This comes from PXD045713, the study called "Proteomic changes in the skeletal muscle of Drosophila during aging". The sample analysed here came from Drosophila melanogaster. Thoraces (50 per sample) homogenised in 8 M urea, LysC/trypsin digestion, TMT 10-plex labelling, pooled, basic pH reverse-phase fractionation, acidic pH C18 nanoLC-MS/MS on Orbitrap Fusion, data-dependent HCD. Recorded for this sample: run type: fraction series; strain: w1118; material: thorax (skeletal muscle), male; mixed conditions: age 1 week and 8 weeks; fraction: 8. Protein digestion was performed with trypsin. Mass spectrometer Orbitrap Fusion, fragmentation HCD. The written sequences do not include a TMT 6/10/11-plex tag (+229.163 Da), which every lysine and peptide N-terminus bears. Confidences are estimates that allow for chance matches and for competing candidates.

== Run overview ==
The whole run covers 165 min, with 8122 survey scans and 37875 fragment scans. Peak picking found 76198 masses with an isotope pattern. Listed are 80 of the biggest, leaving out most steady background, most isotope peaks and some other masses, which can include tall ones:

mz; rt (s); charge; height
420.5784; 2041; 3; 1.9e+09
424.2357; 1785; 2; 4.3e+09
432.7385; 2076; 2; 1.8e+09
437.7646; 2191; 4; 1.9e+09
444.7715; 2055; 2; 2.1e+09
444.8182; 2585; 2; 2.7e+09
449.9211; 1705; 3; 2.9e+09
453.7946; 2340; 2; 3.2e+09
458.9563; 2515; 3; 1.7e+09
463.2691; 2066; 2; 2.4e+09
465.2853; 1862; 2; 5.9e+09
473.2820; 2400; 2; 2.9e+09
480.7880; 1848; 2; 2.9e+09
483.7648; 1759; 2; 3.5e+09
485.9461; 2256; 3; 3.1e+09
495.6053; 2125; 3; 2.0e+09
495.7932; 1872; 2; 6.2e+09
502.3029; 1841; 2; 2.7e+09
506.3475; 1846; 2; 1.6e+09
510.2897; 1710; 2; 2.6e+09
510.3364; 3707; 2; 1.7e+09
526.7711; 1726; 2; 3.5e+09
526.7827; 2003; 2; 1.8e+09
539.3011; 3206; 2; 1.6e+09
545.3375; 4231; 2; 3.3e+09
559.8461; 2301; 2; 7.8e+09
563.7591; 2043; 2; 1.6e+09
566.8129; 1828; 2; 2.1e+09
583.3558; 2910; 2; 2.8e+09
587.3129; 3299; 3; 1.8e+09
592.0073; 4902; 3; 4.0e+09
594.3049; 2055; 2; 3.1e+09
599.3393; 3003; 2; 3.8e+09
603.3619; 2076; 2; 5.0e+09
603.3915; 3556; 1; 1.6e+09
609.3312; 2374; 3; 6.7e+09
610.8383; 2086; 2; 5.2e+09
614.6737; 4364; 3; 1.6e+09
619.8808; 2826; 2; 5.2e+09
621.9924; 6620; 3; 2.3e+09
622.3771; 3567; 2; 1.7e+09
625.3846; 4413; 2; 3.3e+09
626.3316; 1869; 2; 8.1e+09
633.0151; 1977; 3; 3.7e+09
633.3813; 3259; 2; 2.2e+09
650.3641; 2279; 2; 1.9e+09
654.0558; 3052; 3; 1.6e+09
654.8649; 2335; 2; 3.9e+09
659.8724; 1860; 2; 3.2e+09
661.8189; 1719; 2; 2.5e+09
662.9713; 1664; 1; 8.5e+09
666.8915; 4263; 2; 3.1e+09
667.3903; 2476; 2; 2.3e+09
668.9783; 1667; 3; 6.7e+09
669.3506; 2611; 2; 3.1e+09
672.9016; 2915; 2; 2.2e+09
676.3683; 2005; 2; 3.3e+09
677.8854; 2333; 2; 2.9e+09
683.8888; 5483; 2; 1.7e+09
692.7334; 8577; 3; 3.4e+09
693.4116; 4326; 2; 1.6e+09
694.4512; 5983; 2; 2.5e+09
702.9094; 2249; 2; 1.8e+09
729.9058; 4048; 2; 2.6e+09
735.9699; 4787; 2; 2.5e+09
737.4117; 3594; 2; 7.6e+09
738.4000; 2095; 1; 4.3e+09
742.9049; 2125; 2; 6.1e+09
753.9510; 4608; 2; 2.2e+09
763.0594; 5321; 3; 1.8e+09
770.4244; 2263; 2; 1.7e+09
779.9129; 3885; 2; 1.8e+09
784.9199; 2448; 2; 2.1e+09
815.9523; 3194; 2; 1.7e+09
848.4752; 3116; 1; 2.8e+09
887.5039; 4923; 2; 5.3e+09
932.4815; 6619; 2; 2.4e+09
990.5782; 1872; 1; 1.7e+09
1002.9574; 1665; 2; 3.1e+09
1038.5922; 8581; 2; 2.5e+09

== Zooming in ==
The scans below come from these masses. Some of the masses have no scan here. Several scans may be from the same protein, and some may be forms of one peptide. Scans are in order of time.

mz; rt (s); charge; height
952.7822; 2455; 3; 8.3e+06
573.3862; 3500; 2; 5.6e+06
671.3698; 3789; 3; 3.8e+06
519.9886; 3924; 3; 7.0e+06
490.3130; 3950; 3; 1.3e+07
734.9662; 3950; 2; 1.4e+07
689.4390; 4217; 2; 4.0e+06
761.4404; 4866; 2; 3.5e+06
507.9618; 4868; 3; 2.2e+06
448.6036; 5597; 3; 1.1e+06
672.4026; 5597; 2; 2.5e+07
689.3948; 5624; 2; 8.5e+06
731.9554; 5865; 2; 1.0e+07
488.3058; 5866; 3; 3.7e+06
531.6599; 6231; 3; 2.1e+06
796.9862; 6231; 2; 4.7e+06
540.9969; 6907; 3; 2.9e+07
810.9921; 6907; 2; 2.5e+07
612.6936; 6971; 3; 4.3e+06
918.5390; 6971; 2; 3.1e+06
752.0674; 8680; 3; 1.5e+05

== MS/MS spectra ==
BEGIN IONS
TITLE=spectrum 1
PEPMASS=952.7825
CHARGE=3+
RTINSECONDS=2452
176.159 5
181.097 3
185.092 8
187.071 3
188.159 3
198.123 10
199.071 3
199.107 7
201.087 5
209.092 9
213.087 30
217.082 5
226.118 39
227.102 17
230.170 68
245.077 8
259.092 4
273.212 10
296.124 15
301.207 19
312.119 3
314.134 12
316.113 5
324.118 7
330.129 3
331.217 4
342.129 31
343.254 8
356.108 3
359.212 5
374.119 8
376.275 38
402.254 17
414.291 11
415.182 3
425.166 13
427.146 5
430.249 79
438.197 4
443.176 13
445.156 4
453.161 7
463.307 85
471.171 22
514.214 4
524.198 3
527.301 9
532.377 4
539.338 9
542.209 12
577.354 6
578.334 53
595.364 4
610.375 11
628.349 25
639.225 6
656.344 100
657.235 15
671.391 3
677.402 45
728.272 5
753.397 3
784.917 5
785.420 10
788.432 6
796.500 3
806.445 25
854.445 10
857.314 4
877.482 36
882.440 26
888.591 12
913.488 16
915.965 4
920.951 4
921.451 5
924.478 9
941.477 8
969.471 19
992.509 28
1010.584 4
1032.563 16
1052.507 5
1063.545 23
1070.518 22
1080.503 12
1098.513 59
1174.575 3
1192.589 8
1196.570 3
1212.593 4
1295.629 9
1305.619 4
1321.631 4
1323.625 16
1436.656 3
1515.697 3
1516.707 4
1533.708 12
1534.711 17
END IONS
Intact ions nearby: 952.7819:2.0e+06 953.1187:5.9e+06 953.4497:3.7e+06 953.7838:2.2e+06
Peak annotations:
376.275 y1+ +K
463.307 y2+ +S
578.334 y3+ +D
677.402 y4+ +V
806.445 y5+ +E
877.482 y6+ +A
992.509 y7+ +D
1063.545 y8+ +A
1192.589 y9+ +E
1321.631 y10+ +E
1436.656 y11+ +D
1533.708 y12+ +P
301.207 b1+ +A
430.249 b2+ +E
527.301 b3+ +P
656.344 b4+ +E
753.397 b5+ +P
882.440 b6+ +E
969.471 b7+ +S
1098.513 b8+ +E
1323.625 b10+ +PQ
788.432 y5-H2O+
1174.575 y9-H2O+
1515.697 y12-H2O+
1080.503 b8-H2O+
1305.619 b10-H2O+
273.212 a1+
402.254 a2+
628.349 a4+
854.445 a6+
941.477 a7+
1070.518 a8+
1295.629 a10+
185.092 int(PD-CO)
187.071 int(AD)
198.123 int(PQ-CO)
199.071 int(ES-H2O)
199.107 int(EP-CO)
201.087 int(EA)
209.092 int(EP-H2O)
213.087 int(PD)
217.082 int(ES)
226.118 int(PQ)
227.102 int(EP)
245.077 int(DE)
259.092 int(EE)
296.124 int(PES-H2O)
312.119 int(EEA-H2O)
314.134 int(PES)
316.113 int(EAD)
324.118 int(PDE-H2O)
330.129 int(EEA)
342.129 int(PDE)
356.108 int(DEE-H2O)
374.119 int(DEE)
415.182 int(DAEV)
438.197 int(PQPD)
443.176 int(EPES)
445.156 int(DEEA)
471.171 int(PDEE)
542.209 int(PDEEA)
657.235 int(PDEEAD)
230.170 whole tag
1516.707 y12-H2O+ 13C
1534.711 y12+ 13C
Call: AEPEPESEPQPDEEADAEVDSK
Certainty: 99%
Alternatives: -

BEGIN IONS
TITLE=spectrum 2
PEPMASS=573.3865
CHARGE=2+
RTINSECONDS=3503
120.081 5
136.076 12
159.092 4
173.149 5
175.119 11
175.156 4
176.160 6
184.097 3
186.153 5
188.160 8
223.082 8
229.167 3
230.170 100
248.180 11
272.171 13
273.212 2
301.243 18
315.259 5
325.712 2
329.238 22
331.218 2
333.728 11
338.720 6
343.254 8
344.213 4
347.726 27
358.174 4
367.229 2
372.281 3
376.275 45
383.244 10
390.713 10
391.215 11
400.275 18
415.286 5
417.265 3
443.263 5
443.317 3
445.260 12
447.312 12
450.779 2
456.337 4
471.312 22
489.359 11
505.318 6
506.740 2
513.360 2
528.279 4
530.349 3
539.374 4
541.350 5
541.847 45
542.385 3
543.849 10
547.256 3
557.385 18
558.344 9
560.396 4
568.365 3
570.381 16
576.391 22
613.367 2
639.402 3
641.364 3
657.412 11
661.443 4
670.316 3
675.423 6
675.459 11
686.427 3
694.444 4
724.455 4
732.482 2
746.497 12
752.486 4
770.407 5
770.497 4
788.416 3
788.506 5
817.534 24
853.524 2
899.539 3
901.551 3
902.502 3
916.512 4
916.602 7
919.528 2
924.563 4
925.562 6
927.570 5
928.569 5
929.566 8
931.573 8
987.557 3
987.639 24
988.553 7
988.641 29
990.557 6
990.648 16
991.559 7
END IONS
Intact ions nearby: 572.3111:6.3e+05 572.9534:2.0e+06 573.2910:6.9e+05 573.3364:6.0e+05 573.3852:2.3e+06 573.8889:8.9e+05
Peak annotations:
376.275 y1+ +K
489.359 y2+ +L
576.391 y3+ +S
675.459 y4+ +V
746.497 y5+ +A
817.534 y6+ +A
329.238 b1+ +V
400.275 b2+ +A
471.312 b3+ +A
570.381 b4+ +V
657.412 b5+ +S
770.497 b6+ +L
639.402 b5-H2O+
752.486 b6-H2O+
301.243 a1+
372.281 a2+
443.317 a3+
542.385 a4+
230.170 whole tag
Call: VAAVSLK
Certainty: 99%
Alternatives: -

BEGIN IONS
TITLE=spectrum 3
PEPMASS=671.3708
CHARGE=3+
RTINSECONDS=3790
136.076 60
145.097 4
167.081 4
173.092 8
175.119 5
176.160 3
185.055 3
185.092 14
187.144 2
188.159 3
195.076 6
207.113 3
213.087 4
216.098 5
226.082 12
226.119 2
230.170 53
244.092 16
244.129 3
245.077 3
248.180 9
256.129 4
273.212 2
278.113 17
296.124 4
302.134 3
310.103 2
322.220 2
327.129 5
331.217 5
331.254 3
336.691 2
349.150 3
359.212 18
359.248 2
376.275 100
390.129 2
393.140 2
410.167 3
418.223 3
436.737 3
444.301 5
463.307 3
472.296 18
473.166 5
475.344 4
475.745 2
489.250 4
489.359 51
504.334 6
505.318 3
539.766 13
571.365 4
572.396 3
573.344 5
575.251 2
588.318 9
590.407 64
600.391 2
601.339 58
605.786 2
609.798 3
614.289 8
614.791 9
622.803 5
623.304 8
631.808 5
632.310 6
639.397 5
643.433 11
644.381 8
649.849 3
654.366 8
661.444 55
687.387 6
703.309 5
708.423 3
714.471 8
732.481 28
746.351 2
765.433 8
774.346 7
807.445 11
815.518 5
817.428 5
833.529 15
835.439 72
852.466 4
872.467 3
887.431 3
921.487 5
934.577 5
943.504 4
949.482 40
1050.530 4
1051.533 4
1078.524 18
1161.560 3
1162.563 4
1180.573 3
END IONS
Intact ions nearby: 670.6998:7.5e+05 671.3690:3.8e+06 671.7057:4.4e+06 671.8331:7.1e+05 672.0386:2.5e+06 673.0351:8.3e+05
Peak annotations:
376.275 y1+ +K
489.359 y2+ +L
590.407 y3+ +T
661.444 y4+ +A
732.481 y5+ +A
833.529 y6+ +T
934.577 y7+ +T
359.212 b1+ +E
472.296 b2+ +I
601.339 b3+ +E
835.439 b5+ +AY
949.482 b6+ +N
1078.524 b7+ +E
359.248 y1-NH3+
572.396 y3-H2O+
643.433 y4-H2O+
322.220 y4-H2O++
714.471 y5-H2O+
815.518 y6-H2O+
654.366 b4-H2O+
817.428 b5-H2O+
1161.560 b8-H2O+
331.217 a1+
444.301 a2+
573.344 a3+
807.445 a5+
921.487 a6+
1050.530 a7+
145.097 int(TA-CO)
173.092 int(TA)
216.098 int(NE-CO)
226.082 int(NE-H2O)
226.119 int(TAA-H2O)
244.092 int(NE)
244.129 int(TAA)
278.113 int(YN)
349.150 int(AYN)
136.076 immonium Y
230.170 whole tag
1051.533 a7+ 13C
Call: EIEAYNETTAATLK
Certainty: 99%
Alternatives: -

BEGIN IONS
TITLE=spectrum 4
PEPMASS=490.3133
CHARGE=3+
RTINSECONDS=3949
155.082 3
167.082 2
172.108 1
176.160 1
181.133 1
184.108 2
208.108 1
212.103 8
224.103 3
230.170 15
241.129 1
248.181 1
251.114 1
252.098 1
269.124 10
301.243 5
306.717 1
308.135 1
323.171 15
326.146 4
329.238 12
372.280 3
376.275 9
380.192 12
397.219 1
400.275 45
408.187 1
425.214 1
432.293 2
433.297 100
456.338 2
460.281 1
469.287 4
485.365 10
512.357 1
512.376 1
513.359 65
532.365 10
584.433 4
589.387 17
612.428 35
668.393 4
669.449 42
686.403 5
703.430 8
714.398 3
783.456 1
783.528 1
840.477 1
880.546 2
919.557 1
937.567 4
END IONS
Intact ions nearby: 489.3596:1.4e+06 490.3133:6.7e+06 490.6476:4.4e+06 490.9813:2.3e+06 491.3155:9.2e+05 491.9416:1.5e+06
Peak annotations:
376.275 y1+ +K
433.297 y2+ +G
532.365 y3+ +V
589.387 y4+ +G
703.430 y5+ +N
329.238 b1+ +V
400.275 b2+ +A
513.359 b3+ +I
612.428 b4+ +V
669.449 b5+ +G
880.546 b7+ +PN
937.567 b8+ +G
686.403 y5-NH3+
783.456 y6-NH3+
840.477 y7-NH3+
919.557 b8-H2O+
301.243 a1+
372.280 a2+
485.365 a3+
584.433 a4+
155.082 int(GP)
184.108 int(PN-CO)
212.103 int(PN)
269.124 int(GPN)
326.146 int(GPNG)
425.214 int(PNGVG)
230.170 whole tag
Call: VAIVGPNGVGK
Certainty: 99%
Alternatives: -

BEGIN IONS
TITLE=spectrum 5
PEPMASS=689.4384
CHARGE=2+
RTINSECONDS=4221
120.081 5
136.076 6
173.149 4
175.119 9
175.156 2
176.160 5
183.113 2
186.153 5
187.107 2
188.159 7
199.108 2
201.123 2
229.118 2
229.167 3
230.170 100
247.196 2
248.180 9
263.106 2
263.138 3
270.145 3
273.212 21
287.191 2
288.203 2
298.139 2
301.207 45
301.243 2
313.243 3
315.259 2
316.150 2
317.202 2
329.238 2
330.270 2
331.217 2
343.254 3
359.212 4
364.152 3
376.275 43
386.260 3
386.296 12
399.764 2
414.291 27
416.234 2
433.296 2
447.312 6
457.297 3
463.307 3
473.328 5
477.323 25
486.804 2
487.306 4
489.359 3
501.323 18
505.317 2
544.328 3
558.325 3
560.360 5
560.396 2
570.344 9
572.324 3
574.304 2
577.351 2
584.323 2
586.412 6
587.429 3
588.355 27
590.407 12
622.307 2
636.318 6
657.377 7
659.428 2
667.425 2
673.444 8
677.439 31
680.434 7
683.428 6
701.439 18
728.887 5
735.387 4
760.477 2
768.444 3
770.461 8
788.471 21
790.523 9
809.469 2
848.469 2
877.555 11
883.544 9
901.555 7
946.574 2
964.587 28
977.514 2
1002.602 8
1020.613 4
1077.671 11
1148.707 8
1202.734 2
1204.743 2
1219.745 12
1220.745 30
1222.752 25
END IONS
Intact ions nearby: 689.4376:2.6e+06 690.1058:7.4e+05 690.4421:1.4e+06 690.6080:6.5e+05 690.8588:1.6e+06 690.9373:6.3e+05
Peak annotations:
376.275 y1+ +K
477.323 y2+ +T
590.407 y3+ +L
677.439 y4+ +S
790.523 y5+ +I
877.555 y6+ +S
964.587 y7+ +S
1077.671 y8+ +I
301.207 b1+ +A
414.291 b2+ +I
501.323 b3+ +S
588.355 b4+ +S
701.439 b5+ +I
788.471 b6+ +S
901.555 b7+ +L
1002.602 b8+ +T
659.428 y4-H2O+
946.574 y7-H2O+
570.344 b4-H2O+
683.428 b5-H2O+
770.461 b6-H2O+
883.544 b7-H2O+
273.212 a1+
386.296 a2+
473.328 a3+
560.360 a4+
673.444 a5+
760.477 a6+
680.434 precursor-H2O++
183.113 int(IS-H2O)
201.123 int(IS)
230.170 whole tag
Call: AISSISLTK
Certainty: 99%
Alternatives: -

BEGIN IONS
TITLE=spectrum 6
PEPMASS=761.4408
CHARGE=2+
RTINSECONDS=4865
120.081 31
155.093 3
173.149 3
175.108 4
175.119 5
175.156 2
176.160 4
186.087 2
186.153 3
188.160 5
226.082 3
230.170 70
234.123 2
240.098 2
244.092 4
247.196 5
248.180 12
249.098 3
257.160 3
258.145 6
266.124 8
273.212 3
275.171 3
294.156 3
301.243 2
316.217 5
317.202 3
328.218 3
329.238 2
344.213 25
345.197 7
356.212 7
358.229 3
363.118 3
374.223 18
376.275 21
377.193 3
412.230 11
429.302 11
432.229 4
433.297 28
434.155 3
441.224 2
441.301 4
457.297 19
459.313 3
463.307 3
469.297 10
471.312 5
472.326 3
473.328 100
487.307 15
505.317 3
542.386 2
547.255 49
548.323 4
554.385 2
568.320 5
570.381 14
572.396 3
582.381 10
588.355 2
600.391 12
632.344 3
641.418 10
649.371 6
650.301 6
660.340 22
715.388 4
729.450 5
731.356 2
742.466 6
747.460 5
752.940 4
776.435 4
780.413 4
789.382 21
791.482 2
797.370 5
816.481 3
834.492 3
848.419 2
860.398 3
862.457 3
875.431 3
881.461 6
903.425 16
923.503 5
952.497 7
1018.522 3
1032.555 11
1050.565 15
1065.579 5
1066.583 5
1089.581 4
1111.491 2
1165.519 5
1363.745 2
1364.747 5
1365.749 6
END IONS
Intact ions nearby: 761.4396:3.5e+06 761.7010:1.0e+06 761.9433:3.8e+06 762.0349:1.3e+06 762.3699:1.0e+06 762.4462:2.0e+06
Peak annotations:
376.275 y1+ +K
433.297 y2+ +G
548.323 y3+ +D
649.371 y4+ +T
780.413 y5+ +M
881.461 y6+ +T
952.497 y7+ +A
1065.579 y8+ +L
344.213 b1+ +N
457.297 b2+ +I
570.381 b3+ +L
641.418 b4+ +A
742.466 b5+ +T
1089.581 b8+ +MTD
632.344 y4-NH3+
432.229 y6-H2O++
316.217 a1+
429.302 a2+
542.386 a3+
230.170 whole tag
1066.583 y8+ 13C
Call: NILATMTDGK
Certainty: 99%
Alternatives: -

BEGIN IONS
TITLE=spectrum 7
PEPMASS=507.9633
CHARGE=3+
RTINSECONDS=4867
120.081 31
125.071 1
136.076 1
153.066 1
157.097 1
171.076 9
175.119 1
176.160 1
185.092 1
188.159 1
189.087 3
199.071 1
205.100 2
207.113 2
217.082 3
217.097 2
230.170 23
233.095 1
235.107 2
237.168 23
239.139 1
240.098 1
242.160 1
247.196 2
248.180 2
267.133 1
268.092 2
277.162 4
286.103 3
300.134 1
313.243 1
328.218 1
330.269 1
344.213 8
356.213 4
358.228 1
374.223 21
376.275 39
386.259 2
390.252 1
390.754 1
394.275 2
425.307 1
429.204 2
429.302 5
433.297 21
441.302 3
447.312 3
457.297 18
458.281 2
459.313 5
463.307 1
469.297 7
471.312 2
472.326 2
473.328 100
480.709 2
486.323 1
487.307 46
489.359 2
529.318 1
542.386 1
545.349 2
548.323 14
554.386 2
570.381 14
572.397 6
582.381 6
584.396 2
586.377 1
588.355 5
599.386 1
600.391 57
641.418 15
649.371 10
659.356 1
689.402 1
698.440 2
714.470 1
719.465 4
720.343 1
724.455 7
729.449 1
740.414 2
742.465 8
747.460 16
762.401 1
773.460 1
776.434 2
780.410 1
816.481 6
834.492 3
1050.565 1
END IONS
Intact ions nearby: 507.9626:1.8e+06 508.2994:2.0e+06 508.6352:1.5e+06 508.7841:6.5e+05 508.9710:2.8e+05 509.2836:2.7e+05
Same neutral mass as scan 6, at another charge and at about the same time. Recurring here: that scan's b3+, b4+, b5+, y1+, y2+, y3+, y4+ and y5+.
Peak annotations:
376.275 y1+ +K
433.297 y2+ +G
548.323 y3+ +D
649.371 y4+ +T
780.410 y5+ +M
344.213 b1+ +N
457.297 b2+ +I
570.381 b3+ +L
641.418 b4+ +A
742.465 b5+ +T
762.401 y5-H2O+
724.455 b5-H2O+
429.302 a2+
542.386 a3+
714.470 a5+
230.170 whole tag
Call: NILATMTDGK
Certainty: 99%
Alternatives: -

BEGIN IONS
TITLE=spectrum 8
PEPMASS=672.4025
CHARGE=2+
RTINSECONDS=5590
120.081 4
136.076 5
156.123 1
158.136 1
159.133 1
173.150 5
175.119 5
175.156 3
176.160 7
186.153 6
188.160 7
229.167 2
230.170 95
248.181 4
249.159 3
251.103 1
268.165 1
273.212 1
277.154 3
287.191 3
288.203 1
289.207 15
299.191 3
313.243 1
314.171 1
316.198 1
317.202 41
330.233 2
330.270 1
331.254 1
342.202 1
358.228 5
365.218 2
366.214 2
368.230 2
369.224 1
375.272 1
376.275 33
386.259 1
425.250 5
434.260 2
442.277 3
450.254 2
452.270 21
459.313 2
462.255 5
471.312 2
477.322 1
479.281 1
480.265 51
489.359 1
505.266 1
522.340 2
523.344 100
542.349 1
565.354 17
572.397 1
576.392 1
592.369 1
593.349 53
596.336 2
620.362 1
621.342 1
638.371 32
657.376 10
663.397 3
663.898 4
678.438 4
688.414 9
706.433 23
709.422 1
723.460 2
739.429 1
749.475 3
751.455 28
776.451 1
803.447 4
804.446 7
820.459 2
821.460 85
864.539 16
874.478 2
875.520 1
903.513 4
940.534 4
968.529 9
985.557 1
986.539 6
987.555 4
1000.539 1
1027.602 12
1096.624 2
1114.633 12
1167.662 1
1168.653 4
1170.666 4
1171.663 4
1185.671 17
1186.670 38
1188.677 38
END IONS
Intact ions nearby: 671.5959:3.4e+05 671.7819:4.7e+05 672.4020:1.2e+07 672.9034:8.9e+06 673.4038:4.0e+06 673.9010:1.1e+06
Peak annotations:
376.275 y1+ +K
523.344 y2+ +F
638.371 y3+ +D
751.455 y4+ +L
864.539 y5+ +L
1027.602 y6+ +Y
317.202 b1+ +S
480.265 b2+ +Y
593.349 b3+ +L
706.433 b4+ +L
821.460 b5+ +D
968.529 b6+ +F
620.362 y3-H2O+
621.342 y3-NH3+
462.255 b2-H2O+
803.447 b5-H2O+
289.207 a1+
452.270 a2+
565.354 a3+
678.438 a4+
940.534 a6+
663.397 precursor-H2O++
249.159 int(YL-CO)
277.154 int(YL)
342.202 int(LLD)
505.266 int(YLLD)
120.081 immonium F
136.076 immonium Y
230.170 whole tag
663.898 precursor-H2O++ 13C
Call: SYLLDFK
Certainty: 99%
Alternatives: -
Probable second peptide in the scan: QLADFVPGLR (2+), giving y1+ 175.119, y2+ 288.203, y4+ 442.277, b2+ 471.312, b3+ 542.349, b4+ 657.376, y6+ 688.414, b5+ 804.446, y8+ 874.478, b6+ 903.513, y9+ 987.555, b9+ 1170.666

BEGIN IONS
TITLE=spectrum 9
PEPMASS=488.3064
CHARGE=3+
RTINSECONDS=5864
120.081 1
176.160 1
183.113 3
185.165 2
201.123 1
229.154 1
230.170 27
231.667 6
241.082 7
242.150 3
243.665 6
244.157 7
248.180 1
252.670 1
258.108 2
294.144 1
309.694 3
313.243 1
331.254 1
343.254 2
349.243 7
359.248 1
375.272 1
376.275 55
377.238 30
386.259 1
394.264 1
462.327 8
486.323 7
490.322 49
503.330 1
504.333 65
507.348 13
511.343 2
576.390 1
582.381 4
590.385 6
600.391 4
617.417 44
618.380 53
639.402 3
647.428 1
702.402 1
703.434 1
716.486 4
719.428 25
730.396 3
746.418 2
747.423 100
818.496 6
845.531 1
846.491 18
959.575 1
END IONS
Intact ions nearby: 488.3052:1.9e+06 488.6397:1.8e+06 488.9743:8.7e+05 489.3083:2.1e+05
Peak annotations:
376.275 y1+ +K
504.333 y2+ +Q
252.670 y2++
617.417 y3+ +L
716.486 y4+ +V
845.531 y5+ +E
377.238 b1+ +F
490.322 b2+ +I
618.380 b3+ +Q
747.423 b4+ +E
846.491 b5+ +V
959.575 b6+ +L
359.248 y1-NH3+
486.323 y2-H2O+
244.157 y2-NH3++
600.391 y3-NH3+
730.396 b4-NH3+
349.243 a1+
462.327 a2+
590.385 a3+
719.428 a4+
818.496 a5+
242.150 int(IQ)
258.108 int(QE)
120.081 immonium F
230.170 whole tag
Call: FIQEVLQK
Certainty: 99%
Alternatives: -

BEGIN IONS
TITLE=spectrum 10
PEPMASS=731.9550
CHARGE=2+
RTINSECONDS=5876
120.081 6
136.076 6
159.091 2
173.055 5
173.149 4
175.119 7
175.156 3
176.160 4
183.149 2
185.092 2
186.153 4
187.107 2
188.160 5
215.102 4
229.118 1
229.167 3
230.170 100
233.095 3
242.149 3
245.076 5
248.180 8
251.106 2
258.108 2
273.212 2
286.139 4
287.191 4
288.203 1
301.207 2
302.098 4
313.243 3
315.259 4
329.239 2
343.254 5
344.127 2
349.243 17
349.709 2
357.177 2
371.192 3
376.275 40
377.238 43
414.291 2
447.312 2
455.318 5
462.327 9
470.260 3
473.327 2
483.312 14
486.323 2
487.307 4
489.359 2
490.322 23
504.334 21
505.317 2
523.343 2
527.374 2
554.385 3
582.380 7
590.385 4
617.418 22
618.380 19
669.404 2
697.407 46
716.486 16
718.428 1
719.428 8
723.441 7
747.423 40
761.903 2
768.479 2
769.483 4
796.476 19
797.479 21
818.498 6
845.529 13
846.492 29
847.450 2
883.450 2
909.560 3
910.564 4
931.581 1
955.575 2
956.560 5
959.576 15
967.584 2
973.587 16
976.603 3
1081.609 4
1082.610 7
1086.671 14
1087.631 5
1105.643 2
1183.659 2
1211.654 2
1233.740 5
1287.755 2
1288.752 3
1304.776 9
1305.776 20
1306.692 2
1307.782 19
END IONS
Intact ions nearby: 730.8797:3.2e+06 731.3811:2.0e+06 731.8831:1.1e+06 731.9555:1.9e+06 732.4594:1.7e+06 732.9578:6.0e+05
The same neutral mass as scan 9, in a different charge state and at about the same time. Shared peaks include that scan's b4+, b5+, b6+, y1+, y2+, y3+, y4+ and y5+.
Peak annotations:
376.275 y1+ +K
504.334 y2+ +Q
617.418 y3+ +L
716.486 y4+ +V
845.529 y5+ +E
973.587 y6+ +Q
1086.671 y7+ +I
377.238 b1+ +F
490.322 b2+ +I
618.380 b3+ +Q
747.423 b4+ +E
846.492 b5+ +V
959.576 b6+ +L
1087.631 b7+ +Q
486.323 y2-H2O+
955.575 y6-H2O+
956.560 y6-NH3+
349.243 a1+
462.327 a2+
590.385 a3+
719.428 a4+
818.498 a5+
931.581 a6+
723.441 precursor-NH3++
229.118 int(EV)
242.149 int(IQ)
258.108 int(QE)
357.177 int(QEV)
371.192 int(IQE)
470.260 int(IQEV)
120.081 immonium F
230.170 whole tag
Call: FIQEVLQK
Certainty: 99%
Alternatives: -

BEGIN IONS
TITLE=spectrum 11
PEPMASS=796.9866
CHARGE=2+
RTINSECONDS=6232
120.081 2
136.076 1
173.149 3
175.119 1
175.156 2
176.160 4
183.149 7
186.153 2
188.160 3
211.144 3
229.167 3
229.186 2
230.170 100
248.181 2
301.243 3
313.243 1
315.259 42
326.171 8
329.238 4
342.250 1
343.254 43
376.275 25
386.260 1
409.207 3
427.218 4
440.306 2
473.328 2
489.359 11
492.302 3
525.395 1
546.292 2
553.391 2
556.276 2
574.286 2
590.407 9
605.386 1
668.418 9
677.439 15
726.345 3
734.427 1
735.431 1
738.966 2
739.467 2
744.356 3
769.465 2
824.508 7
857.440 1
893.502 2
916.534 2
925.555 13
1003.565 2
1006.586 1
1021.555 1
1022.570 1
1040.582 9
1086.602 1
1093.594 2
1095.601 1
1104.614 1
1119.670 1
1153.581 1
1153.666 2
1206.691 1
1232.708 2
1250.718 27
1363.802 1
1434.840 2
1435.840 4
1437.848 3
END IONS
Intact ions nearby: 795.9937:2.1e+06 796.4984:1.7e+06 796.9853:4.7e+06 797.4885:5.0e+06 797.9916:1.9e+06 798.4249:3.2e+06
Peak annotations:
376.275 y1+ +K
489.359 y2+ +I
590.407 y3+ +T
677.439 y4+ +S
824.508 y5+ +F
925.555 y6+ +T
1040.582 y7+ +D
1153.666 y8+ +I
1250.718 y9+ +P
343.254 b1+ +I
440.306 b2+ +P
553.391 b3+ +I
668.418 b4+ +D
769.465 b5+ +T
916.534 b6+ +F
1003.565 b7+ +S
1104.614 b8+ +T
1022.570 y7-H2O+
1232.708 y9-H2O+
1086.602 b8-H2O+
315.259 a1+
525.395 a3+
183.149 int(PI-CO)
211.144 int(PI)
326.171 int(PID)
427.218 int(PIDT)
574.286 int(PIDTF)
120.081 immonium F
230.170 whole tag
Call: IPIDTFSTIK
Certainty: 99%
Alternatives: -

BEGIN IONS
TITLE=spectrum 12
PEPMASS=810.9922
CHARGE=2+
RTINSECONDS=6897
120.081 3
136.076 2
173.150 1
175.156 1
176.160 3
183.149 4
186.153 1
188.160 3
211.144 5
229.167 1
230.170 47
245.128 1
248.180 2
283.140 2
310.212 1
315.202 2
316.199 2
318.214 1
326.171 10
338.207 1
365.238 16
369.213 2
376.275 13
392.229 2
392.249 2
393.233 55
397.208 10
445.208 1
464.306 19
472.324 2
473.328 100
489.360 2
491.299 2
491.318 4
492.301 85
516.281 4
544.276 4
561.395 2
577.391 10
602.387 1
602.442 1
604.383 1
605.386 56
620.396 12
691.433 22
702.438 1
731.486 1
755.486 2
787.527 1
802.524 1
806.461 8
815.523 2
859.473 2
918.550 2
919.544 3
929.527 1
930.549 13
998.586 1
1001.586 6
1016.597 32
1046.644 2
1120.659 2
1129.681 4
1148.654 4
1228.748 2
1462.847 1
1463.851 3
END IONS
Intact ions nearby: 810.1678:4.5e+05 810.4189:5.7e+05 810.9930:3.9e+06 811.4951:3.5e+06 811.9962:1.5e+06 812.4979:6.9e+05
Peak annotations:
376.275 y1+ +K
473.328 y2+ +P
620.396 y3+ +F
691.433 y4+ +A
806.461 y5+ +D
919.544 y6+ +I
1016.597 y7+ +P
1129.681 y8+ +I
1228.748 y9+ +V
393.233 b1+ +Y
492.301 b2+ +V
605.386 b3+ +I
702.438 b4+ +P
815.523 b5+ +I
930.549 b6+ +D
1001.586 b7+ +A
1148.654 b8+ +F
602.387 y3-H2O+
998.586 y7-H2O+
365.238 a1+
464.306 a2+
577.391 a3+
787.527 a5+
1120.659 a8+
183.149 int(IP-CO)
211.144 int(IP)
245.128 int(FP)
310.212 int(VIP)
326.171 int(PID)
397.208 int(PIDA)
544.276 int(PIDAF)
120.081 immonium F
136.076 immonium Y
230.170 whole tag
Call: YVIPIDAFPK
Certainty: 99%
Alternatives: -

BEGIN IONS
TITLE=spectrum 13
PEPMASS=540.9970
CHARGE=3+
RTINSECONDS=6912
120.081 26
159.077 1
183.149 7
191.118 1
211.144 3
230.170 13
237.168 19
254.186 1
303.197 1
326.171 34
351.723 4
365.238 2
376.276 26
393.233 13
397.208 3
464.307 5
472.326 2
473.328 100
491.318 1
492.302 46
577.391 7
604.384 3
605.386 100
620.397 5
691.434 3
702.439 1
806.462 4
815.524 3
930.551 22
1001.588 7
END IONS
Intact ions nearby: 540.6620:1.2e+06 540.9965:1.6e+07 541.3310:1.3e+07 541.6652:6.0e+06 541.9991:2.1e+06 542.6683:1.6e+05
The same neutral mass as scan 12, in a different charge state and at about the same time. Shared peaks include scan 12's b5+, b6+, b7+, y1+, y2+, y3+, y4+ and y5+.
Peak annotations:
376.276 y1+ +K
473.328 y2+ +P
237.168 y2++
620.397 y3+ +F
691.434 y4+ +A
806.462 y5+ +D
393.233 b1+ +Y
492.302 b2+ +V
605.386 b3+ +I
702.439 b4+ +P
815.524 b5+ +I
930.551 b6+ +D
1001.588 b7+ +A
365.238 a1+
464.307 a2+
577.391 a3+
183.149 int(IP-CO)
211.144 int(IP)
326.171 int(PID)
397.208 int(PIDA)
120.081 immonium F
230.170 whole tag
Call: YVIPIDAFPK
Certainty: 99%
Alternatives: -

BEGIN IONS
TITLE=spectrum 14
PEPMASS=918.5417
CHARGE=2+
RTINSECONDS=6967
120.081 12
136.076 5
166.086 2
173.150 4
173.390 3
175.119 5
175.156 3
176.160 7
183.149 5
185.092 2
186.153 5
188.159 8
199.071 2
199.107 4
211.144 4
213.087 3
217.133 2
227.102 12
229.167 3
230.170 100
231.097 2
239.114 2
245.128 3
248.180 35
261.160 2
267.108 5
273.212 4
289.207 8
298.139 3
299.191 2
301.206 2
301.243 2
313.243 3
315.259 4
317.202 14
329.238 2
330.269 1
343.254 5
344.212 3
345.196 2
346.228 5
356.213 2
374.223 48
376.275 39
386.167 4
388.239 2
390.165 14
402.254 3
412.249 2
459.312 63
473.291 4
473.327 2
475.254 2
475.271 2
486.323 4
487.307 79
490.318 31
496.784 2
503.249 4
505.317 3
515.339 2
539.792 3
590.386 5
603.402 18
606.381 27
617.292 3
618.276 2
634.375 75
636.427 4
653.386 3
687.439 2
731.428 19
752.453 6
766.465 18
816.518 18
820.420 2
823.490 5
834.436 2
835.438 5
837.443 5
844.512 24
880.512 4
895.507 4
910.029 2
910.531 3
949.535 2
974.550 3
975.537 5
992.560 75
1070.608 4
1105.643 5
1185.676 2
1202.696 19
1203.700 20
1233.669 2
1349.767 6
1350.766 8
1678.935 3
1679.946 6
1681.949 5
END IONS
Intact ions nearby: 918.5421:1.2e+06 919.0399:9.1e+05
Peak annotations:
376.275 y1+ +K
490.318 y2+ +N
603.402 y3+ +L
766.465 y4+ +Y
895.507 y5+ +E
992.560 y6+ +P
496.784 y6++
1105.643 y7+ +I
1202.696 y8+ +P
1349.767 y9+ +F
317.202 b1+ +S
374.223 b2+ +G
487.307 b3+ +I
634.375 b4+ +F
731.428 b5+ +P
844.512 b6+ +I
1070.608 b8+ +PE
1233.669 b9+ +Y
473.291 y2-NH3+
974.550 y6-H2O+
975.537 y6-NH3+
1185.676 y8-NH3+
356.213 b2-H2O+
289.207 a1+
346.228 a2+
459.312 a3+
606.381 a4+
816.518 a6+
910.029 precursor-NH3++
183.149 int(PI-CO)
199.107 int(PE-CO)
211.144 int(PI)
217.133 int(FP-CO)
227.102 int(PE)
245.128 int(FP)
261.160 int(IF)
390.165 int(PEY)
503.249 int(IPEY)
617.292 int(PEYLN)
120.081 immonium F
136.076 immonium Y
230.170 whole tag
910.531 precursor-NH3++ 13C
1203.700 y8+ 13C
1350.766 y9+ 13C
Call: SGIFPIPEYLNK
Certainty: 99%
Alternatives: -

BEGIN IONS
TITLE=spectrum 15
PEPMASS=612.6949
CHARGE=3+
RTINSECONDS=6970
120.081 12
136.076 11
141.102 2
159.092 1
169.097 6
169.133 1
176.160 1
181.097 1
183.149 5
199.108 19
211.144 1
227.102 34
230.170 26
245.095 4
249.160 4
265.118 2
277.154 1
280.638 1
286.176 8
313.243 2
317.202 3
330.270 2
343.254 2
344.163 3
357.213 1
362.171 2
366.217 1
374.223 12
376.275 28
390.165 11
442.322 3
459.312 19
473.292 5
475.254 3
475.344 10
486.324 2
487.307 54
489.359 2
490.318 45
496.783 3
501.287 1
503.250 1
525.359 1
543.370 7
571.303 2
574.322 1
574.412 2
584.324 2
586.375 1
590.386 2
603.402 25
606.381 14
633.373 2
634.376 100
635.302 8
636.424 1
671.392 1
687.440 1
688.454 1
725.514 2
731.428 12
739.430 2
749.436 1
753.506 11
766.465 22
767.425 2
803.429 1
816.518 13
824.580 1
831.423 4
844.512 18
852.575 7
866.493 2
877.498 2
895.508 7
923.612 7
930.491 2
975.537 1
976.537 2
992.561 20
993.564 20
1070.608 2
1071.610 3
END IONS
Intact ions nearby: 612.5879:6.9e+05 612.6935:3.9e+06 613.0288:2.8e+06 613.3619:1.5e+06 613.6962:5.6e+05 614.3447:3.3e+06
The same neutral mass as scan 14, at another charge and at about the same time. Shared peaks include scan 14's b8+, y1+, y2+, y3+, y4+, y5+, y6+ and y6++.
Peak annotations:
376.275 y1+ +K
490.318 y2+ +N
603.402 y3+ +L
766.465 y4+ +Y
895.508 y5+ +E
992.561 y6+ +P
496.783 y6++
317.202 b1+ +S
374.223 b2+ +G
487.307 b3+ +I
634.376 b4+ +F
731.428 b5+ +P
844.512 b6+ +I
1070.608 b8+ +PE
473.292 y2-NH3+
586.375 y3-NH3+
749.436 y4-NH3+
877.498 y5-H2O+
975.537 y6-NH3+
459.312 a3+
606.381 a4+
816.518 a6+
183.149 int(PI-CO)
199.108 int(PE-CO)
211.144 int(PI)
227.102 int(PE)
249.160 int(YL-CO)
277.154 int(YL)
390.165 int(PEY)
503.250 int(IPEY)
120.081 immonium F
136.076 immonium Y
230.170 whole tag
976.537 y6-NH3+ 13C
993.564 y6+ 13C
Call: SGIFPIPEYLNK
Certainty: 99%
Alternatives: -

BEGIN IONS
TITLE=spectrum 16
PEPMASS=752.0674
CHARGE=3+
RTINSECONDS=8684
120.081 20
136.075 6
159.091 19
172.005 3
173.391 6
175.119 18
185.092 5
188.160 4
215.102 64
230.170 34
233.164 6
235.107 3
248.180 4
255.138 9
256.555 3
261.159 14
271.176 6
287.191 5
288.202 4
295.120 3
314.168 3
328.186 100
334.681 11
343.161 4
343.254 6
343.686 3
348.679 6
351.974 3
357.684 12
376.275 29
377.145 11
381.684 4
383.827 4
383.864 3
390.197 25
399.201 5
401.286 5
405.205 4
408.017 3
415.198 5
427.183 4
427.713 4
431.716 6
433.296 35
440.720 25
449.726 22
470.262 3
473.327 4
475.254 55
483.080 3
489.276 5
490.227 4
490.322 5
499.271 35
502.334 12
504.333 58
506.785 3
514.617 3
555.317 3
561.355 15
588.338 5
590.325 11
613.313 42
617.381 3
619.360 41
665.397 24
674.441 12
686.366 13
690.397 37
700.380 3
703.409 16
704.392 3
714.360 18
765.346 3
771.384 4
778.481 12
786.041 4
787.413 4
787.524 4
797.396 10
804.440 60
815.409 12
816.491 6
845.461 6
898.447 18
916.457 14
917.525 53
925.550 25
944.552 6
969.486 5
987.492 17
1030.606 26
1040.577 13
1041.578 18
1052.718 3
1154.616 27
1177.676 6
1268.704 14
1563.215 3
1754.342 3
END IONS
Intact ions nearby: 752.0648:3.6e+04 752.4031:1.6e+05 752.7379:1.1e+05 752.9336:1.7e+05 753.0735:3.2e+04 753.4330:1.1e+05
Peak annotations:
175.119 y1+ +R
288.202 y2+ +L
401.286 y3+ +L
502.334 y4+ +T
665.397 y5+ +Y
778.481 y6+ +L
925.550 y7+ +F
1040.577 y8+ +D
1154.616 y9+ +N
287.191 b1+ +G
499.271 b3+ +PD
613.313 b4+ +N
714.360 b5+ +T
815.409 b6+ +T
916.457 b7+ +T
987.492 b8+ +A
271.176 y2-NH3+
797.396 b6-H2O+
898.447 b7-H2O+
969.486 b8-H2O+
686.366 a5+
787.413 a6+
343.161 int(LND)
377.145 int(NDF)
490.227 int(LNDF)
120.081 immonium F
136.075 immonium Y
230.170 whole tag
Call: GPDNTTTALNDFLYTLLR
Certainty: 99%
Alternatives: -

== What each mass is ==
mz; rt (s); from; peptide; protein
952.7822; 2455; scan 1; AEPEPESEPQPDEEADAEVDSK; ATP-binding cassette sub-family F member 1 (Q9VYW4)
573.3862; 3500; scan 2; VAAVSLK; ATP-binding cassette sub-family F member 1 (Q9VYW4)
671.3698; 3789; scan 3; EIEAYNETTAATLK; exo84-RA
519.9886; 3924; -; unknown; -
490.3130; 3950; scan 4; VAIVGPNGVGK; ATP-binding cassette sub-family F member 1 (Q9VYW4)
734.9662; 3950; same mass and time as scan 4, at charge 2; VAIVGPNGVGK; ATP-binding cassette sub-family F member 1 (Q9VYW4)
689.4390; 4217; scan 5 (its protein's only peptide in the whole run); AISSISLTK; RH42690p (Q9W3X8) (rests on one peptide)
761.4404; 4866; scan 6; NILATMTDGK; exo84-RA
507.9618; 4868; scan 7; NILATMTDGK; exo84-RA
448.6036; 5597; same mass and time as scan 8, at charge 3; SYLLDFK; AMPKalpha
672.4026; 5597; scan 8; SYLLDFK; AMPKalpha
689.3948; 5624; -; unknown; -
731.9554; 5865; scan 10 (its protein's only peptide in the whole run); FIQEVLQK; Cbp80 (rests on one peptide)
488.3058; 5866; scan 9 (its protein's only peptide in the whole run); FIQEVLQK; Cbp80 (rests on one peptide)
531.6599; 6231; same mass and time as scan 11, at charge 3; IPIDTFSTIK; Nipped-B
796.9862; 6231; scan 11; IPIDTFSTIK; Nipped-B
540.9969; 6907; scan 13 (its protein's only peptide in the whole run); YVIPIDAFPK; Acsf2 (rests on one peptide)
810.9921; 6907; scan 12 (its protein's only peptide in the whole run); YVIPIDAFPK; Acsf2 (rests on one peptide)
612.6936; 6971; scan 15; SGIFPIPEYLNK; AMPKalpha
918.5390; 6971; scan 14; SGIFPIPEYLNK; AMPKalpha
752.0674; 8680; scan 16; GPDNTTTALNDFLYTLLR; Nipped-B

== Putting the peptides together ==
- Scans 1, 2 and 4: 3 peptides of ATP-binding cassette sub-family F member 1 (Dmel\CG1703, Q9VYW4). These scans cover residues 246-252, 262-283 and 703-713 of its 901 residues.
- Scans 3, 6 and 7: 2 peptides of Exocyst complex component 8 (exo84-RA, H1UUJ5). These scans cover residues 36-49 and 85-94 of its 673 residues.
- Scans 8, 14 and 15: 2 peptides of non-specific serine/threonine protein kinase (AMPKalpha, Q5U118). These scans cover residues 240-251 and 522-528 of its 582 residues.
- Scans 11 and 16: 2 peptides of Nipped-B protein (Nipped-B, Q7PLI2). These scans cover residues 435-444 and 1756-1773 of its 2077 residues.